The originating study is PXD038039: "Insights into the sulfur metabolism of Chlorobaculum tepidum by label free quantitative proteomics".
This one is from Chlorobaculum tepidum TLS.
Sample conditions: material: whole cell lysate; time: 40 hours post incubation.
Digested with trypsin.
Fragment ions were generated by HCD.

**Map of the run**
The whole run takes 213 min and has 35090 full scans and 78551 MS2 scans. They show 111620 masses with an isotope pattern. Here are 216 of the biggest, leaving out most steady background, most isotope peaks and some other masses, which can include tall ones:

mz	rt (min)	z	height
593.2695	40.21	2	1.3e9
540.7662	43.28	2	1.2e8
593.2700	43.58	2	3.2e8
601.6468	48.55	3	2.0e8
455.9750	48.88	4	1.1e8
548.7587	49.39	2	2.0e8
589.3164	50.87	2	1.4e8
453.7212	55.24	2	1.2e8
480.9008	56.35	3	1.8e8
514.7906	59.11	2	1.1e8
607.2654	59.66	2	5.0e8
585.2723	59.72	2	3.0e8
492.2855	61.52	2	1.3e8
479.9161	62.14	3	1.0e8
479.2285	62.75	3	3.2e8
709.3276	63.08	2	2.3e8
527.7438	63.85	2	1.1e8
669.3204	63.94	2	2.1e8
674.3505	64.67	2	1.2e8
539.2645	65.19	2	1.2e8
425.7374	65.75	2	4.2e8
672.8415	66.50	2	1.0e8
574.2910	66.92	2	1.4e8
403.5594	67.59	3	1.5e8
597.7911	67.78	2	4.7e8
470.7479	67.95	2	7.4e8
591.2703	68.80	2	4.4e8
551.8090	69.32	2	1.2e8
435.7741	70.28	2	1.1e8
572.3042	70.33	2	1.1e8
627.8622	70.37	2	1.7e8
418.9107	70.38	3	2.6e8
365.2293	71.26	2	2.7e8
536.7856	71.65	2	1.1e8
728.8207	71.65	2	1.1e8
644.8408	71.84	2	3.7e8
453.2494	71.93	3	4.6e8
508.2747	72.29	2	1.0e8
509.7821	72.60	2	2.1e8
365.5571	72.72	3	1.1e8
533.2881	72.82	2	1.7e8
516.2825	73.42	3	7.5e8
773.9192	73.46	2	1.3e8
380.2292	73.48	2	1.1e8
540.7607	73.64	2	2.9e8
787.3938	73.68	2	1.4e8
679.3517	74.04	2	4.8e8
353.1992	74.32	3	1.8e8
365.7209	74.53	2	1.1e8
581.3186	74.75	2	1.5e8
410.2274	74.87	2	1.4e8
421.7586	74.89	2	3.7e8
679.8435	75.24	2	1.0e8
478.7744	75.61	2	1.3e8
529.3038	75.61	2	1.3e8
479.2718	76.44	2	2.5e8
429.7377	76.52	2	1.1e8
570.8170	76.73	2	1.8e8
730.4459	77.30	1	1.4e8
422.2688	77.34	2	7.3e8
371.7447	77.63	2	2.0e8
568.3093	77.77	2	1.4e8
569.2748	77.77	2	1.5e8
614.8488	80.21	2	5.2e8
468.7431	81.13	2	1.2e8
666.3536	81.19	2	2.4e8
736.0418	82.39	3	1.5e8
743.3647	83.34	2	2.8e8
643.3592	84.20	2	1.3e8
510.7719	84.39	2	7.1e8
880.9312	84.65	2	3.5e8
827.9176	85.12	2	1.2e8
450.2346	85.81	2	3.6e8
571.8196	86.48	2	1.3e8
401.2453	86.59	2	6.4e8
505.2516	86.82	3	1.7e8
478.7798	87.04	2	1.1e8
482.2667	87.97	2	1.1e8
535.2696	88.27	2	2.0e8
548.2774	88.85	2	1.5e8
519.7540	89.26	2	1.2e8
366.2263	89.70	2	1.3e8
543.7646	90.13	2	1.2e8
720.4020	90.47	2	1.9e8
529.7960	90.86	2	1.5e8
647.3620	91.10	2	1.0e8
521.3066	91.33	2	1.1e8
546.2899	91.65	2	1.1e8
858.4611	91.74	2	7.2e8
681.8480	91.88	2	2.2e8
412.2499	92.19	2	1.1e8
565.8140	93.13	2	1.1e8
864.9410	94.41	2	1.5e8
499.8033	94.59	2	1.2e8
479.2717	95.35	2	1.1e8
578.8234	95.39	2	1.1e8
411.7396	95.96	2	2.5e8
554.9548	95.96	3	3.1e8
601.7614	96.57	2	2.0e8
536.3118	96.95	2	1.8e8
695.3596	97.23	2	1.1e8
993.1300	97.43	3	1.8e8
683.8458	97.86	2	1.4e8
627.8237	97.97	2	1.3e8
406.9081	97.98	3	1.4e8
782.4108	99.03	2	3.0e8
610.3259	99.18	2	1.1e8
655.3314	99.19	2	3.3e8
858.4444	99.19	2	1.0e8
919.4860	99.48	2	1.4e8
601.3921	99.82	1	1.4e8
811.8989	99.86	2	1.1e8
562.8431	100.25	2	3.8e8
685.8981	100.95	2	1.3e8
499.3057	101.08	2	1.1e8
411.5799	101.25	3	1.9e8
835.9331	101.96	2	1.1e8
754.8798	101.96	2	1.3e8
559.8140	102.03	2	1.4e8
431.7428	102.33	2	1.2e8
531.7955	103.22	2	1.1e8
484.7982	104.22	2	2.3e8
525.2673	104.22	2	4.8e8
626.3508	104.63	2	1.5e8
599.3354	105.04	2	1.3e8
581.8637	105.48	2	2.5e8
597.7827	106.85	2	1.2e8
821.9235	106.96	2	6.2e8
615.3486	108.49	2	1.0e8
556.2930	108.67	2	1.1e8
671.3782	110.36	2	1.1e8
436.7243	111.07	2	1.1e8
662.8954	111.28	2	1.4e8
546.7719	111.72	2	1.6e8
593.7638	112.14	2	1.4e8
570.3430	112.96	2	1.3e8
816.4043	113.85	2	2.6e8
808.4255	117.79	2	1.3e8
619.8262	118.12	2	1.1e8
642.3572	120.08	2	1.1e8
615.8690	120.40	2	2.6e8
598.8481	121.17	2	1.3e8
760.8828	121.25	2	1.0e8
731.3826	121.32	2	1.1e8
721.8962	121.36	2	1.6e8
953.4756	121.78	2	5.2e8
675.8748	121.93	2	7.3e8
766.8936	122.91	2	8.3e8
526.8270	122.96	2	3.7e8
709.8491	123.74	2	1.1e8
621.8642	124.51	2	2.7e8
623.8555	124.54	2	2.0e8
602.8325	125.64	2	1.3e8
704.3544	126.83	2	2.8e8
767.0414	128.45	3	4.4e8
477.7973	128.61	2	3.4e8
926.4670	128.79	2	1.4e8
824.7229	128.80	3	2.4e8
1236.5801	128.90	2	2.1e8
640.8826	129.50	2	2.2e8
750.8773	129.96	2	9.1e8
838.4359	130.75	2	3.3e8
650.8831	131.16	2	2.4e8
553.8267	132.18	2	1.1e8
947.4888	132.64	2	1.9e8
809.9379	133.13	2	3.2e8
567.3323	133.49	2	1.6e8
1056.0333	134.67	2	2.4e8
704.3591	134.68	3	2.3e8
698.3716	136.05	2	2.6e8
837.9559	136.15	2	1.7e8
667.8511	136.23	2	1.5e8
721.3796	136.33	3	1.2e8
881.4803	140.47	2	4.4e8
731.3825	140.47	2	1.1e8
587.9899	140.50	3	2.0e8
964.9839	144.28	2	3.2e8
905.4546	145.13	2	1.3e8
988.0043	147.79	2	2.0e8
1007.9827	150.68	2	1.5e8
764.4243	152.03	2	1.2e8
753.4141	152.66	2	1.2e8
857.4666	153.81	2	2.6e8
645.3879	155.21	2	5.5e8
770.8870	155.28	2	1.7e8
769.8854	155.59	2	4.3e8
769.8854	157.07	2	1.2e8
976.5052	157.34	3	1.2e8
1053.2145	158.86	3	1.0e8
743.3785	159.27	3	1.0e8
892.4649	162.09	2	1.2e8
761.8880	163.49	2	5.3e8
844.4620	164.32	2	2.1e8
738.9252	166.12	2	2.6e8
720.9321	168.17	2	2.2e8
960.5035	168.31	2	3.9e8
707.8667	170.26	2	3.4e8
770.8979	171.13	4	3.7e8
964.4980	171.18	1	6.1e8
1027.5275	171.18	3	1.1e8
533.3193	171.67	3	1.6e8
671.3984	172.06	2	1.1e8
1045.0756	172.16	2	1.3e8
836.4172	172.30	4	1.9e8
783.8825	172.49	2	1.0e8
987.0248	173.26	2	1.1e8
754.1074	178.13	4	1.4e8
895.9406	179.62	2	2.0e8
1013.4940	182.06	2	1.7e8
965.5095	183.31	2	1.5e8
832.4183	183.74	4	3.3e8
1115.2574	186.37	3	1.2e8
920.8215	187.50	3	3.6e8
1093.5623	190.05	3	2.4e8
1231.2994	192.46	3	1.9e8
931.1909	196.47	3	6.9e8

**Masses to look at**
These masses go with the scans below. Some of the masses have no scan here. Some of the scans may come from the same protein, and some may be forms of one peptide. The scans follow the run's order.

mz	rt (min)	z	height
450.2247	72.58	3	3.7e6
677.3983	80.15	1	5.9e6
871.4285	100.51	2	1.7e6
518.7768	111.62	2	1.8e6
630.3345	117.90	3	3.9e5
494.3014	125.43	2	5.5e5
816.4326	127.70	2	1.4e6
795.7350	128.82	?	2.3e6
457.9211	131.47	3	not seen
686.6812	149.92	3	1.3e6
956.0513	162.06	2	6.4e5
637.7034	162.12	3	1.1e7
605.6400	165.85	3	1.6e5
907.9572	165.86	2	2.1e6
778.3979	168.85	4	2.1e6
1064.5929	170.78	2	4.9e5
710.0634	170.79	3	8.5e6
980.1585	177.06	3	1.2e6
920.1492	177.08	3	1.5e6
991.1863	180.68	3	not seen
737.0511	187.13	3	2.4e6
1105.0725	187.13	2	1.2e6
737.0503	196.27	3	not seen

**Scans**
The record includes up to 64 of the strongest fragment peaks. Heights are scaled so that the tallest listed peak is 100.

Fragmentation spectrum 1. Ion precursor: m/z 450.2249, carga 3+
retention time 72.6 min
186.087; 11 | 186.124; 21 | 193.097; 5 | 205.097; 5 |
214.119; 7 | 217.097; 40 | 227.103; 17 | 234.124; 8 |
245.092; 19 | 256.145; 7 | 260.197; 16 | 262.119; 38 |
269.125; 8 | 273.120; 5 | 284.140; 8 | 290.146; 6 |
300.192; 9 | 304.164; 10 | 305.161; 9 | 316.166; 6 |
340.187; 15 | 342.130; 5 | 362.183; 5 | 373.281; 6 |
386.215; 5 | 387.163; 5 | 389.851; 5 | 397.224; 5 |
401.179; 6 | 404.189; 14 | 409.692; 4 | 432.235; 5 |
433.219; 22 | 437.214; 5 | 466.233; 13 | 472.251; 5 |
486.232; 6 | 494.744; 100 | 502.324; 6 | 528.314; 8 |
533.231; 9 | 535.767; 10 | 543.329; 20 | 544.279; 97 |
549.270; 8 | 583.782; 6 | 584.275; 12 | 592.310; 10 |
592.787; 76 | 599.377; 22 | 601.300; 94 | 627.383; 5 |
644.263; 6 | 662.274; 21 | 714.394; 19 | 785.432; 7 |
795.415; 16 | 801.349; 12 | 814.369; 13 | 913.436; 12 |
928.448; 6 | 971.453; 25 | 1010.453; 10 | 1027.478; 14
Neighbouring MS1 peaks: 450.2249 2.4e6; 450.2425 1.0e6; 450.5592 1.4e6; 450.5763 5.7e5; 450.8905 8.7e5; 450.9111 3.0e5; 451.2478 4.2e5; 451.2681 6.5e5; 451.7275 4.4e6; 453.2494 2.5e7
Peptide call: FNVGLREENDR
Certainty: near certain
Other possibilities: none found
From: Histidinol-phosphate aminotransferase (hisC, Q8KD01)
Peak labels: 494.744 y8^2+; 544.279 y9^2+; 601.300 y10^2+; 592.787 y10-17^2+; 262.119 b2; 971.453 y8-17; 186.124 internal NV-28; 662.274 y5; 245.092 b2-17; 404.189 y3; 466.233 y7^2+; 801.349 y6-17; 535.767 y9-17^2+; 533.231 y4; 234.124 a2; 214.119 internal NV; 290.146 y2; 644.263 y5-18; 401.179 b4-17; 928.448 b8-17; 486.232 y8-17^2+; 387.163 y3-17; 273.120 y2-17; 409.692 y6^2+

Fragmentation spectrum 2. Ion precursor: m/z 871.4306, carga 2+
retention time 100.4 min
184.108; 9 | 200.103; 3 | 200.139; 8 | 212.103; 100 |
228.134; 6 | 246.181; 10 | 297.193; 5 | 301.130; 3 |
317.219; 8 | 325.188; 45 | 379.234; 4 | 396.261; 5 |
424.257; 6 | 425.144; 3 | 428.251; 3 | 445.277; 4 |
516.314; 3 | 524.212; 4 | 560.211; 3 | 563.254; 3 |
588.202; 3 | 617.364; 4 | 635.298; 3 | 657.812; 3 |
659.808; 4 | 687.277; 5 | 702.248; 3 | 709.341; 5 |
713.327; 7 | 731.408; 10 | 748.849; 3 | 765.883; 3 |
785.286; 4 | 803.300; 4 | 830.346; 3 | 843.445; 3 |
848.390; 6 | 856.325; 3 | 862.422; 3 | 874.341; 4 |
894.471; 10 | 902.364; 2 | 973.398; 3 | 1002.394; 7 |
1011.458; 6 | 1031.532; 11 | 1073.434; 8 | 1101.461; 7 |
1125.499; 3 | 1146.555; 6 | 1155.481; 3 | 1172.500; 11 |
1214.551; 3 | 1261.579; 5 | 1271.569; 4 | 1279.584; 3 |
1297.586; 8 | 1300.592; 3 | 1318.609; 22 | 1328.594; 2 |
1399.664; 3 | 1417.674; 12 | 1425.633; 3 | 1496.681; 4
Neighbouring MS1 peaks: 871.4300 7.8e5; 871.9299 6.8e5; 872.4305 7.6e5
Peptide call: unknown

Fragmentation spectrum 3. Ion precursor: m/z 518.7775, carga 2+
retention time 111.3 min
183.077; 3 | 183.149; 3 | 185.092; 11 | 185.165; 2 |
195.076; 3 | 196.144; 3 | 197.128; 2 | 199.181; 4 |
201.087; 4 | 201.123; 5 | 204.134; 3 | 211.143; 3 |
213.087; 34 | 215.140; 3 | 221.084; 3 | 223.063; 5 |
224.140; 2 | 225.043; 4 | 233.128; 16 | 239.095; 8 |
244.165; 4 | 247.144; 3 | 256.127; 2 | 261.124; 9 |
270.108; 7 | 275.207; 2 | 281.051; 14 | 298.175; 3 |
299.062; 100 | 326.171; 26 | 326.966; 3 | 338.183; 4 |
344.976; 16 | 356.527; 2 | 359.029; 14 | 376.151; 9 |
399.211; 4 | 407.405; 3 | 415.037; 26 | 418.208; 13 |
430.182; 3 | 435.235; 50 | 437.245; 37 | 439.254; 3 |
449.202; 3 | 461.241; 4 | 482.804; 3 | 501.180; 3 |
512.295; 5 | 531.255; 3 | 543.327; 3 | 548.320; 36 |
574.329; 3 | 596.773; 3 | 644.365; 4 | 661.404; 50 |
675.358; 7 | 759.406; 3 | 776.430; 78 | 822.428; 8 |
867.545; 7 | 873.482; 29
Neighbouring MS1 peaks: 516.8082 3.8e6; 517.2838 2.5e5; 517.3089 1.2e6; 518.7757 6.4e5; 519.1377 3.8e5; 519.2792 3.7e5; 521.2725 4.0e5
Peptide call: YPDILPYR
Certainty: near certain
Other possibilities: none found
From: Histidinol-phosphate aminotransferase (hisC, Q8KD01)
Peak labels: 776.430 y6; 661.404 y5; 435.235 y3; 437.245 y7^2+; 548.320 y4; 213.087 internal PD; 873.482 y7; 326.171 internal PDI; 233.128 a2; 418.208 y3-17; 185.092 internal PD-28; 261.124 b2; 376.151 b3; 338.183 y2; 183.149 internal LP-28; 211.143 internal LP; 759.406 y6-17; 439.254 internal PDIL

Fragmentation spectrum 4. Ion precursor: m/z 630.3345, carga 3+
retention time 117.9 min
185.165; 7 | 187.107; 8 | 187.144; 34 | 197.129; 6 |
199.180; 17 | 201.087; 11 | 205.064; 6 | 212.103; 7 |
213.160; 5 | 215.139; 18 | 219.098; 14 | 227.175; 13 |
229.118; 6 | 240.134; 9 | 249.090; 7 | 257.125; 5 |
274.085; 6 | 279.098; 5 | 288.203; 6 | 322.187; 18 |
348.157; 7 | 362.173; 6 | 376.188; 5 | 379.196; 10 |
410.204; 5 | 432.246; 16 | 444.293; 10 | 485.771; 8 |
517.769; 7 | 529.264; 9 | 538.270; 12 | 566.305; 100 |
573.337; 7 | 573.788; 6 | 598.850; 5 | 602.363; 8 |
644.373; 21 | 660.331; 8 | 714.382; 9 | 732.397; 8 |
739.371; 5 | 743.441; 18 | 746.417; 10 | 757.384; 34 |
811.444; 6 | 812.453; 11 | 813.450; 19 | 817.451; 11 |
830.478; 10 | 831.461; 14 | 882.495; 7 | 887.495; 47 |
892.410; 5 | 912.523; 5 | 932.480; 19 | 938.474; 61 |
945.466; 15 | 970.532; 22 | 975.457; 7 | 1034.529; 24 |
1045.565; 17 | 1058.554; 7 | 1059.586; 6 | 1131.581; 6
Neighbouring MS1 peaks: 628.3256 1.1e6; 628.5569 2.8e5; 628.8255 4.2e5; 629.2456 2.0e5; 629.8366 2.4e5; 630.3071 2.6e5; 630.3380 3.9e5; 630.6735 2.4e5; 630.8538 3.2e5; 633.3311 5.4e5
Peptide call: EKVDFIVLSTPNNPTSK
Certainty: very likely
Other possibilities: none found
From: Histidinol-phosphate aminotransferase (hisC, Q8KD01)
Peak labels: 757.384 y7; 813.450 b7-18; 432.246 y4; 945.466 y9; 831.461 b7; 379.196 y7^2+; 240.134 b2-18; 529.264 y5-17; 714.382 b6-18; 732.397 b6; 660.331 y6; 1058.554 y10; 739.371 y7-18

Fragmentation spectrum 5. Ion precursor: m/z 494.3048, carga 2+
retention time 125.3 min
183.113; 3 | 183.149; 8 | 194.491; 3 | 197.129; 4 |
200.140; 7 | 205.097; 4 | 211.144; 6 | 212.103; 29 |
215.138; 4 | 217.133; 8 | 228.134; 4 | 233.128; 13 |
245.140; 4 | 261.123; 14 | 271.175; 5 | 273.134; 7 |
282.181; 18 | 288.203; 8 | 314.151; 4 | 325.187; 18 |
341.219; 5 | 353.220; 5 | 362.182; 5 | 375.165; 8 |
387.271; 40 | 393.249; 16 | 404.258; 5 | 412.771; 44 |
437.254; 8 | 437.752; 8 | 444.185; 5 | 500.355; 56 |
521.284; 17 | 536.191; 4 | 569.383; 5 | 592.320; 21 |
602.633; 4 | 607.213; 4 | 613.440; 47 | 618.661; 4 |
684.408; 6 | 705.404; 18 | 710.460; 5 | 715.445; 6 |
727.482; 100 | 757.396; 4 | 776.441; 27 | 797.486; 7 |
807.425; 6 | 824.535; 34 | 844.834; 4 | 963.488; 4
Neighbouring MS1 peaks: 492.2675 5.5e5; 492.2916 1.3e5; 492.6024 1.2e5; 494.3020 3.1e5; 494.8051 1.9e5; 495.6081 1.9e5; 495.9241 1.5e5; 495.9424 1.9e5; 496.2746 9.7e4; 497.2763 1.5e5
Peptide call: YPNLIVLR
Certainty: near certain
Other possibilities: none found
From: Histidinol-phosphate aminotransferase (hisC, Q8KD01)
Peak labels: 727.482 y6; 500.355 y4; 613.440 y5; 412.771 y7^2+; 387.271 y3; 824.535 y7; 212.103 internal PN; 325.187 internal PNL; 261.123 b2; 233.128 a2; 288.203 y2; 375.165 b3; 200.140 internal NL-28; 710.460 y6-17; 404.258 y7-17^2+; 341.219 internal NLI; 271.175 y2-17; 228.134 internal NL
Further peaks fit a co-eluting peptide: LPALAAAFGR (2+, m/z 493.79): 211.144 b2; 282.181 b3; 521.284 y5; 592.320 y6; 705.404 y7; 776.441 y8

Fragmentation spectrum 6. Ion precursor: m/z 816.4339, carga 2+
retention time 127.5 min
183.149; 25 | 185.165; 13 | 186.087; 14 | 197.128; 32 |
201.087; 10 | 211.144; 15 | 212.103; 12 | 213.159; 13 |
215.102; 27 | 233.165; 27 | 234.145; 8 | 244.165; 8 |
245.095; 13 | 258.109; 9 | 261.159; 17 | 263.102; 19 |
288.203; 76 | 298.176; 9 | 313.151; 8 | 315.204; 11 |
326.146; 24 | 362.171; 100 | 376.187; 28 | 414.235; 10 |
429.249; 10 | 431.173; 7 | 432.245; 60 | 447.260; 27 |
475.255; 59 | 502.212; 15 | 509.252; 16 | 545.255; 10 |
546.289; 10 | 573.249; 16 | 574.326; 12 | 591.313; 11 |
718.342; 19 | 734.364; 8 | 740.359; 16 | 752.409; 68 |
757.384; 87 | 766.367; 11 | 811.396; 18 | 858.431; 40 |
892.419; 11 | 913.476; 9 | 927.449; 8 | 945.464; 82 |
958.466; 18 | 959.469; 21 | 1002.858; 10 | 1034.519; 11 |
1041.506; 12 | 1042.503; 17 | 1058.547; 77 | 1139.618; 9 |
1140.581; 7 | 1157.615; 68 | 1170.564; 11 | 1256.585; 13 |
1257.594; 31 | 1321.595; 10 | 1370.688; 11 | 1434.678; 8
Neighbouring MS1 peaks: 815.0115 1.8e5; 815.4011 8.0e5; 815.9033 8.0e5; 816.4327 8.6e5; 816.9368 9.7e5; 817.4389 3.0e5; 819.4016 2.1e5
Against scan 4, this peptide measures about 257.13 Da lighter. Recurring here: scan 4's y4, y7, y9 and y10. Shifted by that mass: scan 4's b7 to 574.326 (b5 here).
Peptide call: VDFIVLSTPNNPTSK
Certainty: near certain
Other possibilities: none found
From: Histidinol-phosphate aminotransferase (hisC, Q8KD01)
Peak labels: 362.171 b3; 757.384 y7; 945.464 y9; 1058.547 y10; 1157.615 y11; 432.245 y4; 475.255 b4; 858.431 y8; 376.187 internal DFI; 233.165 internal FI-28; 447.260 a4; 215.102 b2; 326.146 internal PNN; 263.102 internal DF; 261.159 internal FI; 740.359 y7-17; 185.165 internal IV-28; 213.159 internal IV; 212.103 internal PN; 574.326 b5; 414.235 y4-18; 546.289 y5; 313.151 internal TPN; 927.449 y9-18; 234.145 y2; 1140.581 y11-17

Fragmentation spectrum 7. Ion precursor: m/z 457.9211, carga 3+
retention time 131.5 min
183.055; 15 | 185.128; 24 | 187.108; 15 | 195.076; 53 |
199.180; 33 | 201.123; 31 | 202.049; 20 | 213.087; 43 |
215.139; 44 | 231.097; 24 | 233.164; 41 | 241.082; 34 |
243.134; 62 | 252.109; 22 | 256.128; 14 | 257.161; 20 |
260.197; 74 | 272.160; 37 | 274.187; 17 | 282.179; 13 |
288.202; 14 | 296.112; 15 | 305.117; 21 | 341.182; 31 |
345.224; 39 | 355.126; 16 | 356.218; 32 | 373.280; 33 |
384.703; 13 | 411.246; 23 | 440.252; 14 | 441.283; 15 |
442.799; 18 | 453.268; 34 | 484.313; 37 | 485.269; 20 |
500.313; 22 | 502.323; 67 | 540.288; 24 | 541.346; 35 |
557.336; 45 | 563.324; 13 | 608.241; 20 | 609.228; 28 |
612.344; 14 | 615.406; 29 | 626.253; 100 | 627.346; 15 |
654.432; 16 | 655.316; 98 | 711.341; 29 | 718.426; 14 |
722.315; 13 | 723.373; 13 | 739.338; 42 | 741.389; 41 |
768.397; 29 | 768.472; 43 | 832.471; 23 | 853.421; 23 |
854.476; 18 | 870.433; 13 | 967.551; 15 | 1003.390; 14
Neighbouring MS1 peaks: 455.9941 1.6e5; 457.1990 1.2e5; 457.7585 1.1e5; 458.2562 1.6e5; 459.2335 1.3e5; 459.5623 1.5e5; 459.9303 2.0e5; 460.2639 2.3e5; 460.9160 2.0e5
Peptide call: EENDRLLELLK
Certainty: near certain
Other possibilities: none found
From: Histidinol-phosphate aminotransferase (hisC, Q8KD01)
Peak labels: 626.253 b5-18; 260.197 y2; 502.323 y4; 557.336 y9^2+; 739.338 b6-18; 484.313 y4-18; 241.082 b2-18; 373.280 y3; 356.218 internal LLE; 615.406 y5; 231.097 a2; 500.313 y8^2+; 442.799 y7^2+; 355.126 b3-18; 870.433 b7

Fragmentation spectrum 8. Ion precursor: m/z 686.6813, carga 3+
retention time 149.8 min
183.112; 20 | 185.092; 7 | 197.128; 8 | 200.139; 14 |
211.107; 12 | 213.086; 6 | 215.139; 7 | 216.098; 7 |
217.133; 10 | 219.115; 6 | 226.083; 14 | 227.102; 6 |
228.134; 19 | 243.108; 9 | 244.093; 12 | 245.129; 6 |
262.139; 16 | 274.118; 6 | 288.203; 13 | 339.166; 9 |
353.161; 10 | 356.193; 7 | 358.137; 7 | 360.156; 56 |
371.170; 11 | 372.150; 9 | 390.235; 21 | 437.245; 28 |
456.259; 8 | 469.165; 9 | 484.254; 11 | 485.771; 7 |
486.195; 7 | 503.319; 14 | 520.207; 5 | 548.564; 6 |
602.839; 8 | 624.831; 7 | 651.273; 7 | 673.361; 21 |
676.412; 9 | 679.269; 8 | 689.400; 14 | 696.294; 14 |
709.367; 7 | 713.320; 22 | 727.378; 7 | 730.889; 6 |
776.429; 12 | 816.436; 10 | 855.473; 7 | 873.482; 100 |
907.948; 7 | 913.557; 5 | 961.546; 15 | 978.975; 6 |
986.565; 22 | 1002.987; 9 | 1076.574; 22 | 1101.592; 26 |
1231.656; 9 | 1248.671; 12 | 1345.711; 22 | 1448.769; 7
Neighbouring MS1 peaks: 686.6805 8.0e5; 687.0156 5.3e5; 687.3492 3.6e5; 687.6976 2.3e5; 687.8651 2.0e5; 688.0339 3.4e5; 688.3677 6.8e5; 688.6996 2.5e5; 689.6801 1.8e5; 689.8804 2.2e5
Peptide call: LNQNENPFDLPSWLKDK
Certainty: near certain
Other possibilities: none found
From: Histidinol-phosphate aminotransferase (hisC, Q8KD01)
Peak labels: 873.482 y7; 360.156 internal PFD; 437.245 y7^2+; 1101.592 y9; 986.565 y8; 1345.711 y11; 713.320 b6; 390.235 y3; 673.361 y11^2+; 228.134 b2; 262.139 y2; 696.294 b6-17; 226.083 internal NE-18; 503.319 y4; 689.400 y5; 200.139 a2; 244.093 internal NE; 776.429 y6; 1248.671 y10; 211.107 b2-17; 371.170 internal PSW; 484.254 internal LPSW; 217.133 internal PF-28; 353.161 internal PSW-18; 243.108 internal NQ; 372.150 internal QNE; 339.166 b3-17; 185.092 internal PS; 216.098 internal NE-28; 624.831 y10^2+; 356.193 b3; 486.195 internal NQNE; 855.473 y7-18; 727.378 internal PSWLKD; 358.137 internal NEN; 245.129 internal PF; 274.118 internal SW

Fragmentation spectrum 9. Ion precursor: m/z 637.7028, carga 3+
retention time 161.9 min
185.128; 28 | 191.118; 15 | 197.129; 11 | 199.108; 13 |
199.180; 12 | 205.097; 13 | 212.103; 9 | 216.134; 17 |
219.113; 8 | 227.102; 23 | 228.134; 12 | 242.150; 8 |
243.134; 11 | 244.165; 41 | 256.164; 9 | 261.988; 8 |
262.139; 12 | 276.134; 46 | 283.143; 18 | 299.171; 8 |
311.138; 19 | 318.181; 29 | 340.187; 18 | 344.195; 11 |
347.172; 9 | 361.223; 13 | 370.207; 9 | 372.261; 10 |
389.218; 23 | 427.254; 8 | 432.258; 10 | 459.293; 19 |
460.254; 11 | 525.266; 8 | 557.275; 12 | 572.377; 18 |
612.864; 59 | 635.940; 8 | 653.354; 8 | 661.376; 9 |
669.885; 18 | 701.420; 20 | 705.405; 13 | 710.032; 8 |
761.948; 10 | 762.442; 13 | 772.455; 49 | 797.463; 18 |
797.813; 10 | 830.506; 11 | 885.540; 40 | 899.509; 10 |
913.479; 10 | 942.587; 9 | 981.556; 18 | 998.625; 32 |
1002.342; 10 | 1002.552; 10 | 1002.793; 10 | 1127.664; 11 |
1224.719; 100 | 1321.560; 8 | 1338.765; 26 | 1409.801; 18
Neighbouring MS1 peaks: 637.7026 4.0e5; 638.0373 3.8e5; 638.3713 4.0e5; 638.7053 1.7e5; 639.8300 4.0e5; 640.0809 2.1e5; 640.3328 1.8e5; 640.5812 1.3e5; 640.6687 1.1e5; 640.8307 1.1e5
Peptide call: IGFAIANPELLAEISKPK
Certainty: near certain
Other possibilities: none found
From: Histidinol-phosphate aminotransferase (hisC, Q8KD01)
Peak labels: 1224.719 y11; 612.864 y11^2+; 772.455 y7; 276.134 internal GFA; 244.165 y2; 885.540 y8; 998.625 y9; 318.181 b3; 185.128 internal AI; 1338.765 y12; 227.102 internal PE; 389.218 b4; 701.420 y6; 459.293 y4; 572.377 y5; 1409.801 y13; 797.463 y15^2+; 340.187 internal PEL; 669.885 y12^2+; 216.134 internal SK; 191.118 internal FA-28; 361.223 a4; 205.097 internal GF; 199.108 internal PE-28; 705.405 y13^2+; 243.134 internal EL; 1127.664 y10; 761.948 y14^2+; 372.261 y3; 899.509 y17^2+; 913.479 b9; 256.164 internal AIA; 370.207 internal AIAN; 661.376 y12-17^2+; 212.103 internal NP; 427.254 internal ELLA; 219.113 internal FA; 299.171 internal IAN; 653.354 internal PELLAE

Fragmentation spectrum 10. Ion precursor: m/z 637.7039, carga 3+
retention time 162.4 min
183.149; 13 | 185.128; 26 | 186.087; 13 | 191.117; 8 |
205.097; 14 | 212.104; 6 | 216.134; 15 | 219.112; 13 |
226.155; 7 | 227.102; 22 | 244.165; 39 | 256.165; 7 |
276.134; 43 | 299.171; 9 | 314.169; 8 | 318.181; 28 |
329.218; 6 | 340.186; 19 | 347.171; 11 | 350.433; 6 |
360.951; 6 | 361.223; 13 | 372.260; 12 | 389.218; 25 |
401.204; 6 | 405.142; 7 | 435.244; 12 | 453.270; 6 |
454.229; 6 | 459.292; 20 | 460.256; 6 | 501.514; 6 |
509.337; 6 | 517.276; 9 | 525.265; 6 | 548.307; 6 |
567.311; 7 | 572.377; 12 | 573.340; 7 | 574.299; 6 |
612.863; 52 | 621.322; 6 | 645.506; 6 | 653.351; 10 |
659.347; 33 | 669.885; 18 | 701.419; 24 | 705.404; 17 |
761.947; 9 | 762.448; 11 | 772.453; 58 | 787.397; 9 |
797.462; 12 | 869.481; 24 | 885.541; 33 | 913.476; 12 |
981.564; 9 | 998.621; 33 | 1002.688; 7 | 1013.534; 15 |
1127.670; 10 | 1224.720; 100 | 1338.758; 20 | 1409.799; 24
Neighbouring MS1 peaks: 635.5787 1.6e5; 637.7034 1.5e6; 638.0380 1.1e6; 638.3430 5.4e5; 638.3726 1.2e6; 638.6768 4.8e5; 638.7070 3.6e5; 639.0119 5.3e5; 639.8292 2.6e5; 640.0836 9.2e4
The same precursor as scan 9. The peaks in common include that scan's y11, y11^2+, y12, y12^2+, y13, y13^2+, y14^2+ and y15^2+.
Peptide call: IGFAIANPELLAEISKPK
Certainty: near certain
Other possibilities: none found
From: Histidinol-phosphate aminotransferase (hisC, Q8KD01)
Peak labels: 1224.720 y11; 772.453 y7; 612.863 y11^2+; 276.134 internal GFA; 244.165 y2; 885.541 y8; 998.621 y9; 318.181 b3; 185.128 internal AI; 389.218 b4; 1409.799 y13; 701.419 y6; 227.102 internal PE; 1338.758 y12; 459.292 y4; 340.186 internal PEL; 669.885 y12^2+; 705.404 y13^2+; 216.134 internal SK; 205.097 internal GF; 186.087 internal AN; 219.112 internal FA; 361.223 a4; 913.476 b9; 797.462 y15^2+; 572.377 y5; 372.260 y3; 762.448 y14^2+ iso1; 1127.670 y10; 653.351 internal PELLAE; 761.947 y14^2+; 299.171 internal IAN; 191.117 internal FA-28; 314.169 internal LAE; 226.155 y2-18; 573.340 b6; 256.165 internal AIA; 453.270 internal PELL; 401.204 internal AEIS; 212.104 internal NP; 329.218 internal ISK; 454.229 internal NPEL

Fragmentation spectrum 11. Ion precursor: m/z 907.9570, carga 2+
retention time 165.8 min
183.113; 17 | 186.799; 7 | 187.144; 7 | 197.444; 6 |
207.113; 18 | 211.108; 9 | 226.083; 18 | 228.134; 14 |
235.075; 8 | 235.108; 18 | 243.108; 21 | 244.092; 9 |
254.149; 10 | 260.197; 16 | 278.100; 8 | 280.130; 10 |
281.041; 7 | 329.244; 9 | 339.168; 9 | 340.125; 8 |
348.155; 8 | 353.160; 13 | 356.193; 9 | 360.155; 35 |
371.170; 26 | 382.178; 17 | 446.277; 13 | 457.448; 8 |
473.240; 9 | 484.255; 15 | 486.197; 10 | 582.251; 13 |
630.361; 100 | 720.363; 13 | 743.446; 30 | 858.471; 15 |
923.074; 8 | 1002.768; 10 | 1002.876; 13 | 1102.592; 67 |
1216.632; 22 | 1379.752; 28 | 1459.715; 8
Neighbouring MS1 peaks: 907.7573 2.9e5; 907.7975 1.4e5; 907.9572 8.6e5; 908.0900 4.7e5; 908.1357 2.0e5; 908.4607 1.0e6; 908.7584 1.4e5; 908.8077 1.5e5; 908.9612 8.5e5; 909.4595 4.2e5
Compared with scan 8, this peptide measures about 243.12 Da lighter. The peaks in common include scan 8's b2 and b3. Shifted by that mass: scan 8's y4 to 260.197 (y2 here), y5 to 446.277 (y3 here), y7 to 630.361 (y5 here), y8 to 743.446 (y6 here), y9 to 858.471 (y7 here).
Peptide call: LNQNENPFDLPSWLK
Certainty: near certain
Other possibilities: none found
From: Histidinol-phosphate aminotransferase (hisC, Q8KD01)
Peak labels: 630.361 y5; 1102.592 y9; 360.155 internal PFD; 743.446 y6; 371.170 internal PSW; 1216.632 y10; 243.108 internal NQ; 226.083 internal NE-18; 260.197 y2; 484.255 internal LPSW; 858.471 y7; 228.134 b2; 353.160 internal PSW-18; 582.251 b5-17; 446.277 y3; 486.197 internal NQNE; 473.240 internal PFDL; 356.193 b3; 244.092 internal NE; 211.108 b2-17; 339.168 b3-17; 1459.715 y12

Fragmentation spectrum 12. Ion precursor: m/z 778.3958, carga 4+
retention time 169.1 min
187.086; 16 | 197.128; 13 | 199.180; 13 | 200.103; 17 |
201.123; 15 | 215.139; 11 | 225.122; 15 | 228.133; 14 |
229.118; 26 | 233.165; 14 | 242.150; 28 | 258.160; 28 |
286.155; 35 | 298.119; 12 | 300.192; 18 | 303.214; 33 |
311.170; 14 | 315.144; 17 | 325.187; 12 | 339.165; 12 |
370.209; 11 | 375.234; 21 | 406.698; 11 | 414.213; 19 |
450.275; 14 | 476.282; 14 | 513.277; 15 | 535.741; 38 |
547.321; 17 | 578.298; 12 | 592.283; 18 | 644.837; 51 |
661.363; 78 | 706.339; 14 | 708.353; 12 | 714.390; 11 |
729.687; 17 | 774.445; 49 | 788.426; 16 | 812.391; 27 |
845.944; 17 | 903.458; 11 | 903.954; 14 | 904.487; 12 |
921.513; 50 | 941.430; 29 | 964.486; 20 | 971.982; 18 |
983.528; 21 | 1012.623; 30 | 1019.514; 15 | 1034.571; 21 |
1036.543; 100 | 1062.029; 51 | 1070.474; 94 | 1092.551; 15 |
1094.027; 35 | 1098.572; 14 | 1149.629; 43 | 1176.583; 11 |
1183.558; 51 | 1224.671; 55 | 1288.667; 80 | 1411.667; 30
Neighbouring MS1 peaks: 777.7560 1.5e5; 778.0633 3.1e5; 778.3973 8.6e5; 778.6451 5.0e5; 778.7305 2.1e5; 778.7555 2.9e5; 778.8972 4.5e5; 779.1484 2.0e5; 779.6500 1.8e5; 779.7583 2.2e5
Peptide call: LQQAGVVEVPM[Oxidation]HDDLSFDVDAIIEAARR
Certainty: very likely
Other possibilities: none found
From: Histidinol-phosphate aminotransferase (hisC, Q8KD01)
Peak labels: 1062.029 y19-64^2+; 1094.027 y19^2+; 242.150 b2; 971.982 y17^2+; 845.944 y15^2+; 729.687 y19^3+; 788.426 y14^2+; 225.122 b2-17; 903.954 y16^2+ iso1; 450.275 y8^2+; 370.209 b3; 903.458 y16^2+
Further peaks fit a co-eluting peptide: IQRDPSDEELLDFLNATSLR (3+, m/z 778.06): 375.234 y3; 476.282 y4; 513.277 b4; 547.321 y5; 661.363 y6; 774.445 y7; 812.391 b7; 921.513 y8; 941.430 b8; 1036.543 y9; 1070.474 b9; 1149.629 y10; 1183.558 b10; 1411.667 b12

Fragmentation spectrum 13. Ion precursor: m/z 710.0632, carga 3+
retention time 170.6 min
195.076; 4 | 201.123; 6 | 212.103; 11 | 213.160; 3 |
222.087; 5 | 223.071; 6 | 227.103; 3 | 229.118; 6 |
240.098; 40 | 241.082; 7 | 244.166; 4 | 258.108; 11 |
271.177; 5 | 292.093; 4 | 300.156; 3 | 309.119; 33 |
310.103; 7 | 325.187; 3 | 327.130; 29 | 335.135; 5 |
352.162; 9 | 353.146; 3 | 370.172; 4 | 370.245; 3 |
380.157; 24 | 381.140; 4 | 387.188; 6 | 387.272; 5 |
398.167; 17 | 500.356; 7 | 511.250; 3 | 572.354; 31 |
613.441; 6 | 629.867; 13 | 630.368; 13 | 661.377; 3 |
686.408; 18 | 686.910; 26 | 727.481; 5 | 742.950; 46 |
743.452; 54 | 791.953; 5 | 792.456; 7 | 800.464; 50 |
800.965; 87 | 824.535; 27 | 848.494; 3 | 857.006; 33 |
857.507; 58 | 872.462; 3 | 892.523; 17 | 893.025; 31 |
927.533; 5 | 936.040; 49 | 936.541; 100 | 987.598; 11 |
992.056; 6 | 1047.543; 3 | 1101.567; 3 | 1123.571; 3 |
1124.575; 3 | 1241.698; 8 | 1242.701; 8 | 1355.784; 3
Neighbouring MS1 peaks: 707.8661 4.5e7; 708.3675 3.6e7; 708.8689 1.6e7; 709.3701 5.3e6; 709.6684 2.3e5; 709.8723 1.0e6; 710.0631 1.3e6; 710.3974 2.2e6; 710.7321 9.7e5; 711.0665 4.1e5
Relative to scan 5, this peptide measures about 1140.57 Da heavier. Recurring here: scan 5's y3, y4, y5, y6 and y7.
Peptide call: EQSALDLIDRYPNLIVLR
Certainty: near certain
Other possibilities: none found
From: Histidinol-phosphate aminotransferase (hisC, Q8KD01)
Peak labels: 936.541 y16^2+ iso1; 800.965 y13^2+ iso1; 857.507 y14^2+ iso1; 743.452 y12^2+ iso1; 800.464 y13^2+; 936.040 y16^2+; 742.950 y12^2+; 240.098 b2-18; 857.006 y14^2+; 572.354 y9^2+; 893.025 y15^2+ iso1; 327.130 b3-18; 824.535 y7; 686.910 y11^2+ iso1; 686.408 y11^2+; 398.167 b4-18; 892.523 y15^2+; 630.368 y10^2+ iso1; 629.867 y10^2+; 212.103 internal PN; 987.598 y8; 258.108 b2; 1242.701 y10-17 iso1; 1241.698 y10-17; 792.456 y13-17^2+ iso1; 241.082 b2-17; 500.356 y4; 229.118 internal LD; 387.188 internal SALD; 613.441 y5; 201.123 internal LD-28; 387.272 y3; 791.953 y13-17^2+; 727.481 y6; 271.177 y2-17; 927.533 y16-17^2+; 325.187 internal PNL; 300.156 internal ALD; 370.245 y3-17; 511.250 b5-18; 1124.575 b10-18 iso1; 1123.571 b10-18; 213.160 internal IV; 848.494 y14-17^2+

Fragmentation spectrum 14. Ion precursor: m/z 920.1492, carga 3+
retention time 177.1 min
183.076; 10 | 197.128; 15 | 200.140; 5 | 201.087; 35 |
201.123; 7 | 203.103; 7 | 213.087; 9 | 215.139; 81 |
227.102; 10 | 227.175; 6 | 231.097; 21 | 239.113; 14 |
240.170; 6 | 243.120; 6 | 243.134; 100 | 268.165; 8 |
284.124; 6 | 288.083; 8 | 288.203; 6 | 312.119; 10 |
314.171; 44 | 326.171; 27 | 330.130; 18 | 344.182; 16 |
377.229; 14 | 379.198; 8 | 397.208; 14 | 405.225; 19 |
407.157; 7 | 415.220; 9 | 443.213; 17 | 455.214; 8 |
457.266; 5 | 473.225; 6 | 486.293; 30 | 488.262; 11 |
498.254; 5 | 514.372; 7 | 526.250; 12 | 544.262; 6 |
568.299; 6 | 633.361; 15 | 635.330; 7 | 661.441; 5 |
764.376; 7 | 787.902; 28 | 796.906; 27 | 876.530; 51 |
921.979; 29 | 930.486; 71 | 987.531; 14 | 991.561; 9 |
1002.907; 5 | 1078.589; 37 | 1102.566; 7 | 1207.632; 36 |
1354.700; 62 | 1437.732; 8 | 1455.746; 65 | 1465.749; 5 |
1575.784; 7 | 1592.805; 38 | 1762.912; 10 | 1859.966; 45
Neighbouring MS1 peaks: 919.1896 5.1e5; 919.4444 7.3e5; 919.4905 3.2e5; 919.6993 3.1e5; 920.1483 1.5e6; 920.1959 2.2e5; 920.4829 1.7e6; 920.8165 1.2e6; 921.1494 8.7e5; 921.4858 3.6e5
Peptide call: IEAELTEIPGIHTFESDTNFLIIR
Certainty: near certain
Other possibilities: none found
From: Histidinol-phosphate aminotransferase (hisC, Q8KD01)
Peak labels: 243.134 b2; 215.139 a2; 930.486 y16^2+; 1455.746 y12; 1354.700 y11; 876.530 y7; 1859.966 y16; 314.171 b3; 1592.805 y13; 1078.589 y9; 1207.632 y10; 201.087 internal EA; 921.979 y16-17^2+; 787.902 y13-18^2+; 796.906 y13^2+; 326.171 internal ELT-18; 231.097 internal TE; 405.225 internal PGIH; 330.130 internal EAE; 443.213 b4; 344.182 internal ELT; 397.208 internal EIPG; 239.113 internal HT; 1762.912 y15; 312.119 internal EAE-18; 183.076 internal EA-18; 991.561 y8; 213.087 internal TE-18; 415.220 a4; 1437.732 y12-18; 268.165 internal IPG; 514.372 y4; 1575.784 y13-17; 203.103 internal TE-28; 288.203 y2; 227.175 internal LI; 473.225 internal ELTE; 661.441 y5; 457.266 internal LTEI

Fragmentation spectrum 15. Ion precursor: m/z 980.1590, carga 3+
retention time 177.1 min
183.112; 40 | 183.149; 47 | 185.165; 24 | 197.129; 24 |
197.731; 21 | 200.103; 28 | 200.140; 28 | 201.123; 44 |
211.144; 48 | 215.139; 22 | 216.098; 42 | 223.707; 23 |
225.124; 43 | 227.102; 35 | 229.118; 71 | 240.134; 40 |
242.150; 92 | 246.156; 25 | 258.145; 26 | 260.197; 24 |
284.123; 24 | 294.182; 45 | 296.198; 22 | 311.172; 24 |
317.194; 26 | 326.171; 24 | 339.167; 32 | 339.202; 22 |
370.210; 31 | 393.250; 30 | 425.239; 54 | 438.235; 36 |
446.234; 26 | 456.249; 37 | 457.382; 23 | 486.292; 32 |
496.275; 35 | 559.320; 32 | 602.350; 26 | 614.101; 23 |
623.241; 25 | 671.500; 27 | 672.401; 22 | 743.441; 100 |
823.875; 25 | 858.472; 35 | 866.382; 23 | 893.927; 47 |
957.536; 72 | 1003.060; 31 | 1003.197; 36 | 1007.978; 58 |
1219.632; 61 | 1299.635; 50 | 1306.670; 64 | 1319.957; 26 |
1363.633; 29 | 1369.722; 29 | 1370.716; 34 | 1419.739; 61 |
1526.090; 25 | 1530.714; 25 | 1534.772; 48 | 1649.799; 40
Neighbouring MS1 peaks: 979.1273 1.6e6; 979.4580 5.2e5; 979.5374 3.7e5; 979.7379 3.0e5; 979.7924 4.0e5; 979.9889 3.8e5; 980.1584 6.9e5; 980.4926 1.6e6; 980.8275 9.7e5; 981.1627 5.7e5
Relative to scan 12, this peptide measures about 172.10 Da lighter. Recurring here: scan 12's b2 and b3. Shifted by that mass, divided by the ion's charge: that scan's y19^2+ to 1007.978 (y18^2+ here).
Peptide call: LQQAGVVEVPMHDDLSFDVDAIIEAAR
Certainty: near certain
Other possibilities: none found
From: Histidinol-phosphate aminotransferase (hisC, Q8KD01)
Peak labels: 743.441 y7; 242.150 b2; 957.536 y9; 1306.670 y12; 1219.632 y11; 1419.739 y13; 1007.978 y18^2+; 425.239 internal VEVP; 1534.772 y14; 893.927 y16^2+; 225.124 b2-17; 1649.799 y15; 858.472 y8; 559.320 y5; 370.210 b3; 317.194 y3; 446.234 y4; 246.156 y2; 326.171 internal EVP; 672.401 y6

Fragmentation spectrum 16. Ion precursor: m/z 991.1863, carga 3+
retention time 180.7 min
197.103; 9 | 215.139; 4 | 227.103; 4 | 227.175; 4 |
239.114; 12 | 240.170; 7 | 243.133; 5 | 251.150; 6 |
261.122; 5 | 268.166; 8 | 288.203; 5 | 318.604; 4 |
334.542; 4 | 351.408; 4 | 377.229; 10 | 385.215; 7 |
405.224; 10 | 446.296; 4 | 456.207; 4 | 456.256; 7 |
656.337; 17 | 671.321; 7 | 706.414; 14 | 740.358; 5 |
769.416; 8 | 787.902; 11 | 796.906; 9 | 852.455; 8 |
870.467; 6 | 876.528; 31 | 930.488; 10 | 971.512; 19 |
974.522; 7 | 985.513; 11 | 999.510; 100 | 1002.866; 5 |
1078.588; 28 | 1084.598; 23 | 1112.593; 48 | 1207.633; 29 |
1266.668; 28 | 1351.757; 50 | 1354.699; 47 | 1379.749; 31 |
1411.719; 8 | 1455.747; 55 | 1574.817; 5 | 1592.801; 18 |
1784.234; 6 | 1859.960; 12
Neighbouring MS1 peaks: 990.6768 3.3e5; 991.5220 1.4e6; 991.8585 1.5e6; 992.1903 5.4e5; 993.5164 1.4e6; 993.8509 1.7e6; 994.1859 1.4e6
Relative to scan 14, this peptide measures about 213.11 Da heavier. Shared peaks include that scan's y9, y10, y11, y12, y13, y13^2+, y16 and y16^2+. Moved by the same mass: scan 14's b2 to 456.256 (b4 here), b4 to 656.337 (b6 here).
Peptide call: GRIEAELTEIPGIHTFESDTNFLIIR
Certainty: near certain
Other possibilities: none found
From: Histidinol-phosphate aminotransferase (hisC, Q8KD01)
Peak labels: 999.510 b9; 1455.747 y12; 1351.757 a13; 1112.593 b10; 1354.699 y11; 876.528 y7; 1379.749 b13; 1207.633 y10; 1266.668 b12; 1078.588 y9; 1084.598 a10; 971.512 a9; 1592.801 y13; 656.337 b6; 239.114 internal HT; 1859.960 y16; 985.513 prec-17^3+; 787.902 y13-18^2+; 930.488 y16^2+; 405.224 internal PGIH; 197.103 b2-17; 796.906 y13^2+; 852.455 b8-18; 769.416 b7; 268.166 internal IPG; 456.256 b4; 385.215 b7^2+; 974.522 y8-17; 870.467 b8; 251.150 internal IH; 243.133 internal IE; 288.203 y2; 227.175 internal LI; 215.139 internal LT

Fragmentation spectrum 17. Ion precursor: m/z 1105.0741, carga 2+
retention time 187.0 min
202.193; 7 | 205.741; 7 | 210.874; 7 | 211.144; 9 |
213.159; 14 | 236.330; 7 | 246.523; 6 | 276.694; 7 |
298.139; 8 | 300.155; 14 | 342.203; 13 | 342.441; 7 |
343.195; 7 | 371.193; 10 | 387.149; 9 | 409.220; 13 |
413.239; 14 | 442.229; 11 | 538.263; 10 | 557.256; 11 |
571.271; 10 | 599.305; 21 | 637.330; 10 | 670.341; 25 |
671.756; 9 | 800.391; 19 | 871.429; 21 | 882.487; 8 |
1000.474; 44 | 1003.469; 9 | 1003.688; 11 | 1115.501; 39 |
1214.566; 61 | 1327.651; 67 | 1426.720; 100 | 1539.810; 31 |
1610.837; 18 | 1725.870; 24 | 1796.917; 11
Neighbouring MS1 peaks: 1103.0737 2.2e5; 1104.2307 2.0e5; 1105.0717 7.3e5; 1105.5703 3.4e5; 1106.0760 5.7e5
Peptide call: IVEAADAIVLVDEAYVEFSR
Certainty: near certain
Other possibilities: none found
From: Histidinol-phosphate aminotransferase (hisC, Q8KD01)
Peak labels: 1426.720 y12; 1327.651 y11; 1214.566 y10; 1000.474 y8; 1115.501 y9; 1539.810 y13; 670.341 b7; 1725.870 y15; 599.305 b6; 871.429 y7; 800.391 y6; 1610.837 y14; 300.155 internal VEA; 213.159 b2; 413.239 b4; 409.220 y3; 342.203 b3; 1796.917 y16; 371.193 internal VEAA; 538.263 y4; 637.330 y5; 387.149 internal EAAD; 882.487 b9

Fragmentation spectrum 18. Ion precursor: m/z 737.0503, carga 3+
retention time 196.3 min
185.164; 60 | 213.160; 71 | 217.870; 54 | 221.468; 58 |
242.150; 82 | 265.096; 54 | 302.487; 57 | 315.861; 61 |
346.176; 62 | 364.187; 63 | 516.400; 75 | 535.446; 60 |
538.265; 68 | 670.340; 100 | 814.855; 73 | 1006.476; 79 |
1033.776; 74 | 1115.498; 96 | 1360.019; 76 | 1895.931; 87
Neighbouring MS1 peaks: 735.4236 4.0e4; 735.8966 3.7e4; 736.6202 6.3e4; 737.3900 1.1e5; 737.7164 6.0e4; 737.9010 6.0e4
Same neutral mass as scan 17, at another charge, but 9 min later. Shared peaks include scan 17's b2, b7, y4 and y9.
Peptide call: IVEAADAIVLVDEAYVEFSR
Certainty: toss-up
Other possibilities: none found
From: Histidinol-phosphate aminotransferase (hisC, Q8KD01), if the peptide is right
Peak labels: 670.340 b7; 1115.498 y9; 213.160 b2; 538.265 y4; 185.164 a2

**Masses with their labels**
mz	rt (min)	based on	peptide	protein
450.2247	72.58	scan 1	FNVGLREENDR	hisC
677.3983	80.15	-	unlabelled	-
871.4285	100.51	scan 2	unlabelled	-
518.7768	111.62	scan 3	YPDILPYR	hisC
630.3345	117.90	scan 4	EKVDFIVLSTPNNPTSK	hisC
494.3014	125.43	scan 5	YPNLIVLR	hisC
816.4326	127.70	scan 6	VDFIVLSTPNNPTSK	hisC
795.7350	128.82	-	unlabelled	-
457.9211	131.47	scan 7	EENDRLLELLK	hisC
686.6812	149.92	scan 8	LNQNENPFDLPSWLKDK	hisC
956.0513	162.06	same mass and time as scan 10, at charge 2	IGFAIANPELLAEISKPK	hisC
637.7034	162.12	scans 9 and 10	IGFAIANPELLAEISKPK	hisC
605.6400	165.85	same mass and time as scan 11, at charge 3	LNQNENPFDLPSWLK	hisC
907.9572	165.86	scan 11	LNQNENPFDLPSWLK	hisC
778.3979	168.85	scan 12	LQQAGVVEVPM[Oxidation]HDDLSFDVDAIIEAARR	hisC
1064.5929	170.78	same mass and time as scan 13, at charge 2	EQSALDLIDRYPNLIVLR	hisC
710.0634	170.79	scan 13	EQSALDLIDRYPNLIVLR	hisC
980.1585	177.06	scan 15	LQQAGVVEVPMHDDLSFDVDAIIEAAR	hisC
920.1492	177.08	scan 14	IEAELTEIPGIHTFESDTNFLIIR	hisC
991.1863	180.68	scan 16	GRIEAELTEIPGIHTFESDTNFLIIR	hisC
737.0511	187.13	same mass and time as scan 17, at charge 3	IVEAADAIVLVDEAYVEFSR	hisC
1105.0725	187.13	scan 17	IVEAADAIVLVDEAYVEFSR	hisC
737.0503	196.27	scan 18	IVEAADAIVLVDEAYVEFSR (uncertain)	hisC, if the peptide is right

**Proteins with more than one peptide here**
- Scans 1, 3, 4, 5, 6, 7, 8, 9, 10, 11, 12, 13, 14, 15, 16 and 17: 15 peptides of Histidinol-phosphate aminotransferase (hisC, Q8KD01). These scans cover residues 24-40, 53-60, 116-160, 170-207, 220-237, 272-297 and 330-346 of its 348 residues. Scan 18 may belong here too.